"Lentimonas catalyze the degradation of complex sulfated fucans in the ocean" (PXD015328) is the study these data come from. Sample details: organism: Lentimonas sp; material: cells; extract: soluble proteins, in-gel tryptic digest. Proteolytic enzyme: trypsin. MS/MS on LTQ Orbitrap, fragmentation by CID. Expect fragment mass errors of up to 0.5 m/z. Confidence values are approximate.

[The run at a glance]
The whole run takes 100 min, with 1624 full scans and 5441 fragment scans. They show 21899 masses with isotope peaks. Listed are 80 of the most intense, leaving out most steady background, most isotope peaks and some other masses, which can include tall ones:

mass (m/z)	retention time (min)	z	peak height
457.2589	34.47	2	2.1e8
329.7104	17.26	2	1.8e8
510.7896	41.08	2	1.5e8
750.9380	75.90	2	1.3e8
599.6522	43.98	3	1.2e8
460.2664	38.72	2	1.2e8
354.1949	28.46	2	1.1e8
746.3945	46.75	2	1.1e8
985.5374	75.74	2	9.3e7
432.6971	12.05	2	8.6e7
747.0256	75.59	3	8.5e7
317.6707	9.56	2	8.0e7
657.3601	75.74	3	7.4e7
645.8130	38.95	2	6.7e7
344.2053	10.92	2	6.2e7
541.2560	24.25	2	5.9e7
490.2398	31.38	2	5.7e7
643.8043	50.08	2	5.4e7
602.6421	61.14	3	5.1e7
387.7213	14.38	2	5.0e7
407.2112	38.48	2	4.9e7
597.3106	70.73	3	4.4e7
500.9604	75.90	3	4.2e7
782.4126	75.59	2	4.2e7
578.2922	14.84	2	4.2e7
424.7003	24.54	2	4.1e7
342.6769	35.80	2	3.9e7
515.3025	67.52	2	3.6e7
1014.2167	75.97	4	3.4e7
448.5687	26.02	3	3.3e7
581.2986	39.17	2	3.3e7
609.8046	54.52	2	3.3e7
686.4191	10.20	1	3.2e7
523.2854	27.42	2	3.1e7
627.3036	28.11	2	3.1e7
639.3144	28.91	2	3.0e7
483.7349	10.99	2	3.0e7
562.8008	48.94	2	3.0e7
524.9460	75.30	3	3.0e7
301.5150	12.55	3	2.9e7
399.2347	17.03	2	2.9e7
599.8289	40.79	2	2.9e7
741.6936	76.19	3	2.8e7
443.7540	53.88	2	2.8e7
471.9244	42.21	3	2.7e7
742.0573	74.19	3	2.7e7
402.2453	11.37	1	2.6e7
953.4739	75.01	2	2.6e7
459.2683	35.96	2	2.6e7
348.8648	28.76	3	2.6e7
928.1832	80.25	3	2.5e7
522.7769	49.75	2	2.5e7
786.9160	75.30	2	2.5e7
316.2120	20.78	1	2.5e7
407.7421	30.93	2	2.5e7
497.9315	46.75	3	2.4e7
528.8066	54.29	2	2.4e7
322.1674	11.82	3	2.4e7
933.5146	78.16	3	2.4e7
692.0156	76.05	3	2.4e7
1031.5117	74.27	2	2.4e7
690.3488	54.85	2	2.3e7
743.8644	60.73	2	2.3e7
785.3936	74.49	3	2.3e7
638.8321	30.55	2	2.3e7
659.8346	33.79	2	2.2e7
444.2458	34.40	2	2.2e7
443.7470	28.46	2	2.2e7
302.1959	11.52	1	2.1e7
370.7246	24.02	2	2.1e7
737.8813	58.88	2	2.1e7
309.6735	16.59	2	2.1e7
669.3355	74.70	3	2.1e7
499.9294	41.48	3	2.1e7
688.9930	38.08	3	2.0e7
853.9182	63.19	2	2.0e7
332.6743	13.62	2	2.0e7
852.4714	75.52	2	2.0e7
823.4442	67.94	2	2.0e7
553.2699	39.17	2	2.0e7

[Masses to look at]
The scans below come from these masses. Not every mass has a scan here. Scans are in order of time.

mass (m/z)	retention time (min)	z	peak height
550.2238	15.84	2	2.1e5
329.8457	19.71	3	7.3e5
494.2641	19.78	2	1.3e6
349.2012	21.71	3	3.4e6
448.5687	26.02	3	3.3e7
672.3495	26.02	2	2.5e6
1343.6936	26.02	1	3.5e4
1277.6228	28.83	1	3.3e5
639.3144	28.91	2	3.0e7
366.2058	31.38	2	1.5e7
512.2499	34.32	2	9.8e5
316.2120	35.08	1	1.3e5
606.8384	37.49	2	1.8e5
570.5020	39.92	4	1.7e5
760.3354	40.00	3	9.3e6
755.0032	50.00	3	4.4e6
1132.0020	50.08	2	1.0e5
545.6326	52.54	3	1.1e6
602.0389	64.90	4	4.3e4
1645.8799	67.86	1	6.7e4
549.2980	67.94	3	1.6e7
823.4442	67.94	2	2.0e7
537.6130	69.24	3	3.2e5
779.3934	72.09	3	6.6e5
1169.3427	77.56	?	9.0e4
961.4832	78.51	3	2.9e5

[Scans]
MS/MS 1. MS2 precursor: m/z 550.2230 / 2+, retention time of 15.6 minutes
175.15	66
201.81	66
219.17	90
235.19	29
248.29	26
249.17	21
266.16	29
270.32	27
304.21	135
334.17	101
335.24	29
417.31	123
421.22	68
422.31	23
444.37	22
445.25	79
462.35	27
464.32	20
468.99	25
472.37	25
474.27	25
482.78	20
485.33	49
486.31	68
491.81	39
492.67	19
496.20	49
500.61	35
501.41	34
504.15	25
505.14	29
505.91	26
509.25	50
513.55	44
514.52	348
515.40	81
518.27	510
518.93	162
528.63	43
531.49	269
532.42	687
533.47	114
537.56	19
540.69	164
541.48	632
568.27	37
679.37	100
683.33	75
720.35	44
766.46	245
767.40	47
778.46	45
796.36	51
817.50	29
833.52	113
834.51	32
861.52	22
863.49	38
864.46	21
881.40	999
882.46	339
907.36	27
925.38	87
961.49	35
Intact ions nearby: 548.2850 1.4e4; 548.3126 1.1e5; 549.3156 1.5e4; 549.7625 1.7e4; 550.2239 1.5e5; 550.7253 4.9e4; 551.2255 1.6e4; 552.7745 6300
Matched peaks:
175.15  y1
219.17  b2
304.21  y2
334.17  b3
417.31  y3
421.22  b4
422.31  b4 iso1
514.52  y8^2+
532.42  y4
533.47  y4 iso1
541.48  precursor-18^2+
568.27  b5
679.37  y5
683.33  b6
766.46  y6
767.40  y6 iso1
796.36  b7
863.49  y7-18
881.40  y7
882.46  y7 iso1
907.36  b8-18
925.38  b8
Candidates: {"AM[+15.9949]DSM[+15.9949]DLER": "99%"}

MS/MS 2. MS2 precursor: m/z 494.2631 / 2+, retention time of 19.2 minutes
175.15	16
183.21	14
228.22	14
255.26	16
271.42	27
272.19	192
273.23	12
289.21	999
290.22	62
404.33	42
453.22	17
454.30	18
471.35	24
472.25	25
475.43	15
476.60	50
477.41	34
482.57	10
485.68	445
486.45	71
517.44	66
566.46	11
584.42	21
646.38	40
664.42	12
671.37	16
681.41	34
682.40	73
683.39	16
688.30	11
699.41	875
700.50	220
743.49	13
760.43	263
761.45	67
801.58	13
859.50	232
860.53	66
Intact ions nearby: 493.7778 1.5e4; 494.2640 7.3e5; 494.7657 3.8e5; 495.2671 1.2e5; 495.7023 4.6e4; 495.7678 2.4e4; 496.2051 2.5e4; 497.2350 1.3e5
Matched peaks:
175.15  y1
272.19  y2-17
289.21  y2
404.33  y3
471.35  b4
485.68  precursor-18^2+
517.44  y4
584.42  b5
646.38  y5
681.41  b6-18
682.40  b6-17
683.39  b6-17 iso1
699.41  b6
700.50  b6 iso1
760.43  y6
761.45  y6 iso1
859.50  y7
860.53  y7 iso1
Candidates: {"KVNELDNR": "99%"}

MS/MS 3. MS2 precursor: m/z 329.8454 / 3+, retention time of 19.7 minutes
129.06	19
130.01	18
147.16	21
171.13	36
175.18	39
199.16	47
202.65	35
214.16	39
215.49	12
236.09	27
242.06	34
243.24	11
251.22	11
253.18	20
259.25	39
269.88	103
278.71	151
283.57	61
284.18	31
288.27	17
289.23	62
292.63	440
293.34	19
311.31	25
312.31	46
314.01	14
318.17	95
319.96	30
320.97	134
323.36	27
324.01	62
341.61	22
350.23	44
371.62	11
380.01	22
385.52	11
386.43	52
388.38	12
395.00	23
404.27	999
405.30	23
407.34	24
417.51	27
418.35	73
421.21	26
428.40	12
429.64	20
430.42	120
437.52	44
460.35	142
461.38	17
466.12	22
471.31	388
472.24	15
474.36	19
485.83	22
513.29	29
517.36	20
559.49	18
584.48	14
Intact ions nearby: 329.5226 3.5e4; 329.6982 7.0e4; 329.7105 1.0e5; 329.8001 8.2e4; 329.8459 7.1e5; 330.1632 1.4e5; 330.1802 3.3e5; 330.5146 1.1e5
Same neutral mass as scan 2, at another charge. Recurring here: that scan's b4, y1, y2, y3 and y4.
Matched peaks:
175.18  y1
289.23  y2
292.63  b5^2+
404.27  y3
405.30  y3 iso1
430.42  y7^2+
471.31  b4
472.24  b4 iso1
517.36  y4
Candidates: {"KVNELDNR": "98%"}

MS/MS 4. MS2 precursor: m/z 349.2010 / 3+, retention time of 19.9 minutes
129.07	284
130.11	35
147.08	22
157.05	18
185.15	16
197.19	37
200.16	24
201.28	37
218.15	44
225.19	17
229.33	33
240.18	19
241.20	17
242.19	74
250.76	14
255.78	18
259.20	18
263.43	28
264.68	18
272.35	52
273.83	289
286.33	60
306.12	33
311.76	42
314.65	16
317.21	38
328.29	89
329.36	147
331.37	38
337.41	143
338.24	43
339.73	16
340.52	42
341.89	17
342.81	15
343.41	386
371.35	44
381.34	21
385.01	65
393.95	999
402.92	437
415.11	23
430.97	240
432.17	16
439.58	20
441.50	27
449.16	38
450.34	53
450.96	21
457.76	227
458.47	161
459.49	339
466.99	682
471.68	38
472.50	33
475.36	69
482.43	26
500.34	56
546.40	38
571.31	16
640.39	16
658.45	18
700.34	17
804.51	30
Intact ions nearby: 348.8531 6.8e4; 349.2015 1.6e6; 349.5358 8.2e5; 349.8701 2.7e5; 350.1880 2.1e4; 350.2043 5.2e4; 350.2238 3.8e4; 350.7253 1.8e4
Matched peaks:
129.07  y1-18
147.08  y1
242.19  b2
286.33  b5^2+
328.29  y3-18
329.36  b3 or y3-17
343.41  precursor-18^3+
393.95  y7-18^2+
402.92  y7^2+
459.49  y8^2+
475.36  y4
804.51  y7
Candidates: {"QISLEEAKK": "40%", "QITDISQLK": "30%", "EELKSLQAK": "10%"}
The evidence is split between these peptides.

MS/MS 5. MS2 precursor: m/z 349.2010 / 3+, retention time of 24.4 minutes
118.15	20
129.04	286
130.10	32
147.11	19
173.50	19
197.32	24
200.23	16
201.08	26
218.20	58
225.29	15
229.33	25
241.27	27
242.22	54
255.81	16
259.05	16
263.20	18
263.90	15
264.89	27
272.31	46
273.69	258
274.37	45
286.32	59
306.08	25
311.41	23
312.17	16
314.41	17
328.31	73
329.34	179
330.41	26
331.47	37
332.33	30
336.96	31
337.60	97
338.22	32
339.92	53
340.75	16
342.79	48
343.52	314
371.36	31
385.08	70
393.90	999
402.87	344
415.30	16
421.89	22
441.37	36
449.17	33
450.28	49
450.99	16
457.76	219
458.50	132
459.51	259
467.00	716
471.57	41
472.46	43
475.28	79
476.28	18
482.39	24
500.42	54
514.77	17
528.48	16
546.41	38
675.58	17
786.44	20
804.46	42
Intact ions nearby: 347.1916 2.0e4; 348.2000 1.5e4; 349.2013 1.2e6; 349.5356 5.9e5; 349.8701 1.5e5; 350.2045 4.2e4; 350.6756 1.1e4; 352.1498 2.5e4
Matched peaks:
129.04  y1-18
343.52  precursor-18^3+
393.90  b7^2+
402.87  y7^2+
459.51  y8^2+
475.28  y4
476.28  y4 iso1
804.46  y7
Candidates: {"QITDISQLK": "95%"}

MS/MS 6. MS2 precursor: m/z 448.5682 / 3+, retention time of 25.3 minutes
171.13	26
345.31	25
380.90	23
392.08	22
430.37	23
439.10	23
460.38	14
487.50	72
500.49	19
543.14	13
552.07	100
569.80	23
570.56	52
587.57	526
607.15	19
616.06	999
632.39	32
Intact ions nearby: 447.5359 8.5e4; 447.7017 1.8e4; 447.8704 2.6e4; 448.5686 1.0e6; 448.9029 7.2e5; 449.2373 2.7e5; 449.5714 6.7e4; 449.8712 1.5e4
Matched peaks:
171.13  b2
345.31  y3
380.90  y7^2+
392.08  y11^3+
430.37  y8^2+
460.38  y4
487.50  y9^2+
552.07  y10^2+
587.57  y11^2+
616.06  y12^2+
632.39  y6
Candidates: {"LGAENVKGDDVAR": "99%"}

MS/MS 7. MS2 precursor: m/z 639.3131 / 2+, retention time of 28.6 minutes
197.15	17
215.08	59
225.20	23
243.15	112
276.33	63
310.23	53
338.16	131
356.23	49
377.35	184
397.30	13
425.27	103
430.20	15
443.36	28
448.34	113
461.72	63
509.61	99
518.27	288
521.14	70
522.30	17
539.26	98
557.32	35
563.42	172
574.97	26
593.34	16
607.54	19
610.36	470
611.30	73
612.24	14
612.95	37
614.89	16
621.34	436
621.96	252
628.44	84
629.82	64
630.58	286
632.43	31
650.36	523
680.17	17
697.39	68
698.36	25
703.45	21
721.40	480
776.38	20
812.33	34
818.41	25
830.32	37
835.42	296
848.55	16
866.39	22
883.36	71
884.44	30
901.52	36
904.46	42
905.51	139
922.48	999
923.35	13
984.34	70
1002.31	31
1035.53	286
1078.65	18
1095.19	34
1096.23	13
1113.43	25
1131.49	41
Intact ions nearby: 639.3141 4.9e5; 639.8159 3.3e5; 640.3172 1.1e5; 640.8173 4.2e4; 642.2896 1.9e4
Matched peaks:
225.20  b2-18
243.15  b2
276.33  y2
338.16  b3-18
356.23  b3
377.35  y3
425.27  b4-18
443.36  b4
448.34  y4
461.72  y9^2+
518.27  y10^2+
539.26  b5-18
557.32  b5
563.42  y5
574.97  y11^2+
610.36  b6-18
628.44  b6
630.58  precursor-18^2+
632.43  y6-18
650.36  y6
697.39  b7-18
703.45  y7-18
721.40  y7
818.41  y8-17
830.32  b8
835.42  y8
901.52  b9
904.46  y9-18
905.51  y9-17
922.48  y9
923.35  y9 iso1
1035.53  y10
1131.49  b11
Candidates: {"ELISNASDATEK": "99%"}

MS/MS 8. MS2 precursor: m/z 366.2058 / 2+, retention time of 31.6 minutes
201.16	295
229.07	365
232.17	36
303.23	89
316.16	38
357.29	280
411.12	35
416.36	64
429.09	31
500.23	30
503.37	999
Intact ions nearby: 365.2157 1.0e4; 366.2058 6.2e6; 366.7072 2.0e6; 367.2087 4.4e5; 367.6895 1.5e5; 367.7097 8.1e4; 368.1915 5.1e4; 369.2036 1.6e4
Matched peaks:
201.16  a2
229.07  b2
232.17  y2
303.23  y3
316.16  b3
357.29  precursor-18^2+
411.12  b4-18
416.36  y4
429.09  b4
500.23  b5
503.37  y5
Candidates: {"DISLAGR": "80%"}

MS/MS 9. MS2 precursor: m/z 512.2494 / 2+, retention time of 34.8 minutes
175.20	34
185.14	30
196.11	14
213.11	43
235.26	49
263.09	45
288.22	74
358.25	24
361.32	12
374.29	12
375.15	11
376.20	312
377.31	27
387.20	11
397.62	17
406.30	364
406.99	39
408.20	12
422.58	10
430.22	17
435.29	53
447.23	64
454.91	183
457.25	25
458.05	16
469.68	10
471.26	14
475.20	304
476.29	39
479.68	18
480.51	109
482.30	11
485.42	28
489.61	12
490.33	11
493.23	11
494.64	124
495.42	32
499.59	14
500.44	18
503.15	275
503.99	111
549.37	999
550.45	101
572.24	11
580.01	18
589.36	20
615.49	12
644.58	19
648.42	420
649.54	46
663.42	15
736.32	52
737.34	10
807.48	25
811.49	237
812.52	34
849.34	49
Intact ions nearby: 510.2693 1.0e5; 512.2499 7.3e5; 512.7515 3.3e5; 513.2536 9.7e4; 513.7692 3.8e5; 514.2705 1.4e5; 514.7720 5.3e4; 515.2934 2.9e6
Matched peaks:
175.20  y1
185.14  a2
213.11  b2
288.22  y2
358.25  b3-18
376.20  b3
377.31  b3 iso1
406.30  y6^2+
435.29  y3
447.23  a4
454.91  y7^2+
457.25  b4-18
475.20  b4
476.29  b4 iso1
503.15  precursor-18^2+
549.37  y4
550.45  y4 iso1
589.36  b5
648.42  y5
649.54  y5 iso1
736.32  b6
737.34  b6 iso1
811.49  y6
812.52  y6 iso1
849.34  b7
Candidates: {"DPYVNM[+15.9949]LR": "98%"}

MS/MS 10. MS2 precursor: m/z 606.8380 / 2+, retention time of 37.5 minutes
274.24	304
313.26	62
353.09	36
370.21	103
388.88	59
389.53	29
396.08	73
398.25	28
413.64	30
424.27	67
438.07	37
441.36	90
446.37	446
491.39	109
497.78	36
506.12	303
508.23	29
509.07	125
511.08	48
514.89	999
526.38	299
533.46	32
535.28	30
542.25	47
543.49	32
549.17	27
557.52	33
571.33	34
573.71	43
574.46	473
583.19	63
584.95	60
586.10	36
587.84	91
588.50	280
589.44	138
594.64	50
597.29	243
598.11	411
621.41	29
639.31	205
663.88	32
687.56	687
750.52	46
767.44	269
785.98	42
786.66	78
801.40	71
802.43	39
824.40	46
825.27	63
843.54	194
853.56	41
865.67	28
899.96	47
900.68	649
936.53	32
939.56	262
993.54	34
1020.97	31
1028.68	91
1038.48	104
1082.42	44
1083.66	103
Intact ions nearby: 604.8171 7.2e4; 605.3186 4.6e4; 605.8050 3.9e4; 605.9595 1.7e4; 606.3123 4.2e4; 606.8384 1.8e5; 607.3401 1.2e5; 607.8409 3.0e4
Matched peaks:
274.24  y2
313.26  b3
370.21  b4
446.37  y4
508.23  b6-18
514.89  y10^2+
526.38  b6
574.46  y5
598.11  precursor-18^2+
621.41  b7-18
639.31  b7
687.56  y6
750.52  b8-17
767.44  b8
786.66  y7
824.40  b9
843.54  y8
900.68  y9
939.56  b10
1028.68  y10
1038.48  b11
Candidates: {"AIQGGVLQGDVR": "99%"}

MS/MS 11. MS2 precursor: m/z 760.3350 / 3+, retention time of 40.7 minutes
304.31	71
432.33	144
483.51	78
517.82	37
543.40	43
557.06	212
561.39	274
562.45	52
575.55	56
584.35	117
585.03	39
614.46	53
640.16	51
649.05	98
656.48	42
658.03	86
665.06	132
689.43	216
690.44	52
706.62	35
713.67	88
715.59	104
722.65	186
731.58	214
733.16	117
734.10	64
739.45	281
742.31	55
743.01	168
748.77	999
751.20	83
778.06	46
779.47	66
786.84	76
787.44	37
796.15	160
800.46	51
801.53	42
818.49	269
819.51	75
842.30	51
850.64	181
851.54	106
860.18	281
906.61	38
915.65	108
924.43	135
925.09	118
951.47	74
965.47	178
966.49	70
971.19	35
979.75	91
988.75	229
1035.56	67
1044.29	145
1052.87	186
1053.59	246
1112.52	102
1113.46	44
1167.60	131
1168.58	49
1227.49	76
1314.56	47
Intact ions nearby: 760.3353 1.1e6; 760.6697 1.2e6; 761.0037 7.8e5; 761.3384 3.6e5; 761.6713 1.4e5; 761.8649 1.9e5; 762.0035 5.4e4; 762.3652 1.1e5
Matched peaks:
304.31  y2
432.33  y3
483.51  y7^2+
517.82  b11-18^2+
543.40  y4-18
557.06  y8^2+
561.39  y4
562.45  y4 iso1
575.55  b12-18^2+
584.35  b12^2+
614.46  y9^2+
649.05  b13-18^2+
658.03  b13^2+
665.06  y10^2+
689.43  y5
715.59  y11^2+
722.65  b14-18^2+ or y19^3+
731.58  b14^2+
751.20  y12^2+
779.47  b8
796.15  b15^2+
800.46  y6-18
818.49  y6
819.51  y6 iso1
850.64  b9
851.54  b9 iso1
860.18  b16^2+
915.65  b17-18^2+
924.43  b17^2+
951.47  b10
965.47  y7
966.49  y7 iso1
979.75  b18-18^2+
988.75  b18^2+
1052.87  b19^2+
1112.52  y8
1113.46  y8 iso1
1167.60  b12
1168.58  b12 iso1
1227.49  y9
1314.56  b13
Candidates: {"LGEVHDGAATTDFM[+15.9949]EQEQER": "99%"}

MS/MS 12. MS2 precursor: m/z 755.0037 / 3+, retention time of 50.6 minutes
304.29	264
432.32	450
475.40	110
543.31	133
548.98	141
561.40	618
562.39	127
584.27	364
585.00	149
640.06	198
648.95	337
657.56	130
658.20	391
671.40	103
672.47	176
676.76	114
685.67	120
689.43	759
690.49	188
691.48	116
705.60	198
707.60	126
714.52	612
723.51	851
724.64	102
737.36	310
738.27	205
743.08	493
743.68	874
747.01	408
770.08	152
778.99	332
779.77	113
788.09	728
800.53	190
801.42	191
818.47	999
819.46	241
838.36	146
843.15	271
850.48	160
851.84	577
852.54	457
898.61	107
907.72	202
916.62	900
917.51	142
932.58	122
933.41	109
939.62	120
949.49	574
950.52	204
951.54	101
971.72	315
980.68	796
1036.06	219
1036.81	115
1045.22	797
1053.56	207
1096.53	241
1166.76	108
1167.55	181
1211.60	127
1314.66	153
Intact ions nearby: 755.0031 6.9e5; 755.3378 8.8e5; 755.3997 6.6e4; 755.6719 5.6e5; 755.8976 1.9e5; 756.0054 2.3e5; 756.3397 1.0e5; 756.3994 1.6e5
Relative to scan 11, this peptide measures about 15.99 Da lighter. Recurring here: that scan's b12^2+, b13, b13^2+, y2, y3, y4, y5 and y6. Moved by the same mass, divided by the ion's charge: scan 11's b14^2+ to 723.51, b15^2+ to 788.09, b16^2+ to 851.84, b17^2+ to 916.62, b18^2+ to 980.68.
Matched peaks:
304.29  y2
432.32  y3
475.40  y7^2+
543.31  y4-18
548.98  y8^2+
561.40  y4
562.39  y4 iso1
584.27  b12^2+
658.20  b13^2+
671.40  y5-18
689.43  y5
690.49  y5 iso1
707.60  y11^2+
714.52  b14-18^2+
723.51  b14^2+
743.08  y12^2+
788.09  b15^2+
800.53  y6-18
801.42  y6-17
818.47  y6
819.46  y6 iso1
843.15  b16-18^2+
850.48  b9
851.84  b16^2+
907.72  b17-18^2+
916.62  b17^2+
949.49  y7
950.52  y7 iso1
971.72  b18-18^2+
980.68  b18^2+
1036.06  b19-18^2+
1045.22  b19^2+
1096.53  y8
1167.55  b12
1211.60  y9
1314.66  b13
Candidates: {"LGEVHDGAATTDFMEQEQER": "99%"}

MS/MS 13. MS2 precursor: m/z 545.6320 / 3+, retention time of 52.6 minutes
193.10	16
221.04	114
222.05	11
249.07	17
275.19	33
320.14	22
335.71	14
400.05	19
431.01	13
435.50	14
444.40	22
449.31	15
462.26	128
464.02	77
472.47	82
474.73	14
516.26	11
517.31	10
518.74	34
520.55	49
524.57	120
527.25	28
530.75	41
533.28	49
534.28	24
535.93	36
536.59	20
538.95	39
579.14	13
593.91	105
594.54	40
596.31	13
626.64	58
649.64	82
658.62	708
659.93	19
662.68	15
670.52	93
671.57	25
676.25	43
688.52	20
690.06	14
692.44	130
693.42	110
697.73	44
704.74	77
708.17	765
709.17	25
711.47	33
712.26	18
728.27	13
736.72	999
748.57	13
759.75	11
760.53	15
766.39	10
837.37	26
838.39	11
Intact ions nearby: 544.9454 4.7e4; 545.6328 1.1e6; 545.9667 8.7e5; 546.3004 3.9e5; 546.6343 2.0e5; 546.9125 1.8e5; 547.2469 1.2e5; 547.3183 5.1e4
Matched peaks:
221.04  b2
320.14  b3
444.40  y4
464.02  y9^2+
472.47  y13^3+
520.55  y10^2+
593.91  y11^2+
649.64  y12-18^2+
658.62  y12^2+
670.52  y6
671.57  y6 iso1
692.44  b6-17
708.17  y13^2+
736.72  y14^2+
837.37  b8
838.39  b8 iso1
Candidates: {"YGVQ[+0.9840]M[+15.9949]IGAKPEAIIK": "99%"}

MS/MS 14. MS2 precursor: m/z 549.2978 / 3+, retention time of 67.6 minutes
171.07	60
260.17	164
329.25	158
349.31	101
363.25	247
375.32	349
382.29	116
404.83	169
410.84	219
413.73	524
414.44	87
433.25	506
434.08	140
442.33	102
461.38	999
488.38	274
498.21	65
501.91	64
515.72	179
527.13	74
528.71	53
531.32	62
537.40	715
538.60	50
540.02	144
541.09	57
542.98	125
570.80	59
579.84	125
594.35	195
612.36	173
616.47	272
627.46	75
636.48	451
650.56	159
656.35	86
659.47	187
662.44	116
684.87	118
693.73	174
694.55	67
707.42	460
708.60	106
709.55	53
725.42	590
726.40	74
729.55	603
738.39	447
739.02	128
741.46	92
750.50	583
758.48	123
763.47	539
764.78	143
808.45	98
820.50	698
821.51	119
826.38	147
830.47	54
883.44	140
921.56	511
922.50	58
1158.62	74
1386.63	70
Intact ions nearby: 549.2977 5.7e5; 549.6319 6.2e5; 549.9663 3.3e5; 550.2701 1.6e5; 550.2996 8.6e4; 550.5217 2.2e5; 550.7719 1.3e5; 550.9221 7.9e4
Matched peaks:
260.17  y2
363.25  b8^2+
375.32  y3
382.29  y6^2+
404.83  b9-18^2+
410.84  y7^2+
413.73  b9^2+
433.25  b10-18^2+
442.33  b10^2+
461.38  y8^2+
488.38  y4
515.72  b11^2+
537.40  b6-18 or y10-18^2+
570.80  b12-18^2+
579.84  b12^2+
594.35  b7-18
612.36  b7
616.47  y5
627.46  b13-18^2+
636.48  b13^2+
684.87  b14-18^2+
707.42  b8-18
708.60  b8-18 iso1
725.42  b8
726.40  b8 iso1
741.46  b15-18^2+
750.50  b15^2+
763.47  y6
808.45  b9-18
820.50  y7
821.51  y7 iso1
826.38  b9
883.44  b10
921.56  y8
922.50  y8 iso1
1158.62  b12
Candidates: {"IAGTPDGITGFQLDLK": "99%"}

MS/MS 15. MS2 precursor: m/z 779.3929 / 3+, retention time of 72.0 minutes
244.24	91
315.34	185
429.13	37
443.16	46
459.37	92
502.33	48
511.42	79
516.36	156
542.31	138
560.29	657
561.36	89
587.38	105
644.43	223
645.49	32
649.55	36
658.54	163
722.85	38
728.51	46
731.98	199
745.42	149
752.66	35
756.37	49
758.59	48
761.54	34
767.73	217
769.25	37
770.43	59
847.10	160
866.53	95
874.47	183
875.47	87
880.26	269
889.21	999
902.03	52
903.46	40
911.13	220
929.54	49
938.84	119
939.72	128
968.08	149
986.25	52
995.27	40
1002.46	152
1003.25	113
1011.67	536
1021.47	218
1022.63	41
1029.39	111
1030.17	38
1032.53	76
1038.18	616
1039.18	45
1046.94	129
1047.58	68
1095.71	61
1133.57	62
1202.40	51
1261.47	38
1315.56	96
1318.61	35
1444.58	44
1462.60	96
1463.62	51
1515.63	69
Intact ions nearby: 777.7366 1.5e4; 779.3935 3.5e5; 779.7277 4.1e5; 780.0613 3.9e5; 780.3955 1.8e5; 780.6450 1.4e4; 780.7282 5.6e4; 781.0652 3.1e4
Matched peaks:
244.24  y2
315.34  y3
459.37  y5
511.42  y11^2+
516.36  y6
542.31  b5-18
560.29  b5
561.36  b5 iso1
587.38  y7
644.43  y8
645.49  y8 iso1
649.55  b13-18^2+
658.54  b13^2+
722.85  b14-18^2+
731.98  b14^2+
745.42  y9
770.43  b7
847.10  b16^2+
866.53  b17-18^2+
874.47  y10
889.21  y19^2+
902.03  b18-18^2+
911.13  b18^2+
929.54  y20-18^2+
938.84  y20^2+
939.72  b19^2+
968.08  b20^2+
986.25  y21-18^2+
995.27  y21^2+
1002.46  b21-18^2+
1011.67  b21^2+
1021.47  y11
1022.63  y11 iso1
1038.18  b22-18^2+
1046.94  b22^2+
Candidates: {"M[+15.9949]LSIVPLM[+15.9949]NGGGLFETGAGGSAPK": "99%"}

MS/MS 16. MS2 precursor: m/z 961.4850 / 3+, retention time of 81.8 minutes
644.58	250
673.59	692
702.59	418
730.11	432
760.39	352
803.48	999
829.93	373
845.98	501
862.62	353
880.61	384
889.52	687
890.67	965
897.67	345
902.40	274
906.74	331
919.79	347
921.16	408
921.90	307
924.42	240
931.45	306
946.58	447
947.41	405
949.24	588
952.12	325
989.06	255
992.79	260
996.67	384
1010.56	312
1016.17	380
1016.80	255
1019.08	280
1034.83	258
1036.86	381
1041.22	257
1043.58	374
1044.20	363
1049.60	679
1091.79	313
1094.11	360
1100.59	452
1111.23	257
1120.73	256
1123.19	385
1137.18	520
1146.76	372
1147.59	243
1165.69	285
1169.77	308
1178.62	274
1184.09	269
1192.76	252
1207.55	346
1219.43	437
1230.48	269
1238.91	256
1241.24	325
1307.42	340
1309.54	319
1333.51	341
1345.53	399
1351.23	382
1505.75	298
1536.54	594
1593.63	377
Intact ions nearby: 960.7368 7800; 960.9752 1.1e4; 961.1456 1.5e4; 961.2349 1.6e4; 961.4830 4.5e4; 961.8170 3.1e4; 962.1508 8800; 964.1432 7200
Matched peaks:
730.11  y13^2+
803.48  y7
845.98  b17^2+
902.40  b18^2+
931.45  y8
996.67  y18^2+
1345.53  y12
1536.54  b15
1593.63  b16
Candidates: {"VVATGYADLGFDVDIGPLFQTPEETAR with an M+1 precursor": "90%"}

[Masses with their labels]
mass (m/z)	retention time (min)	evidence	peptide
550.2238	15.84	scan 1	AM[+15.9949]DSM[+15.9949]DLER
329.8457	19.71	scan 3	KVNELDNR
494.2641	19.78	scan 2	KVNELDNR
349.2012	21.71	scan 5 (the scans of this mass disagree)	QITDISQLK
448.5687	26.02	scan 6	LGAENVKGDDVAR
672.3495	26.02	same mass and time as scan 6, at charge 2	LGAENVKGDDVAR
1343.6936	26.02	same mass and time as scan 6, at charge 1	LGAENVKGDDVAR
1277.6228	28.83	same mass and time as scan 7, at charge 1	ELISNASDATEK
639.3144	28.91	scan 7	ELISNASDATEK
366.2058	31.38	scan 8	DISLAGR (uncertain)
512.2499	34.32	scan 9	DPYVNM[+15.9949]LR
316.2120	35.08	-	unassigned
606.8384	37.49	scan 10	AIQGGVLQGDVR
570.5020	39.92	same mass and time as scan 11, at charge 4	LGEVHDGAATTDFM[+15.9949]EQEQER
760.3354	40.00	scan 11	LGEVHDGAATTDFM[+15.9949]EQEQER
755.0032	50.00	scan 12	LGEVHDGAATTDFMEQEQER
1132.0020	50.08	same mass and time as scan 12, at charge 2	LGEVHDGAATTDFMEQEQER
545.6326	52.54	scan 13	YGVQ[+0.9840]M[+15.9949]IGAKPEAIIK
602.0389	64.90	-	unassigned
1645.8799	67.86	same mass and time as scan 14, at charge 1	IAGTPDGITGFQLDLK
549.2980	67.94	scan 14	IAGTPDGITGFQLDLK
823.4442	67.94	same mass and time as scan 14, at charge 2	IAGTPDGITGFQLDLK
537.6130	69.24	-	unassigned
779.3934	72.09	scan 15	M[+15.9949]LSIVPLM[+15.9949]NGGGLFETGAGGSAPK
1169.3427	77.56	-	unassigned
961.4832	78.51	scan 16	VVATGYADLGFDVDIGPLFQTPEETAR with an M+1 precursor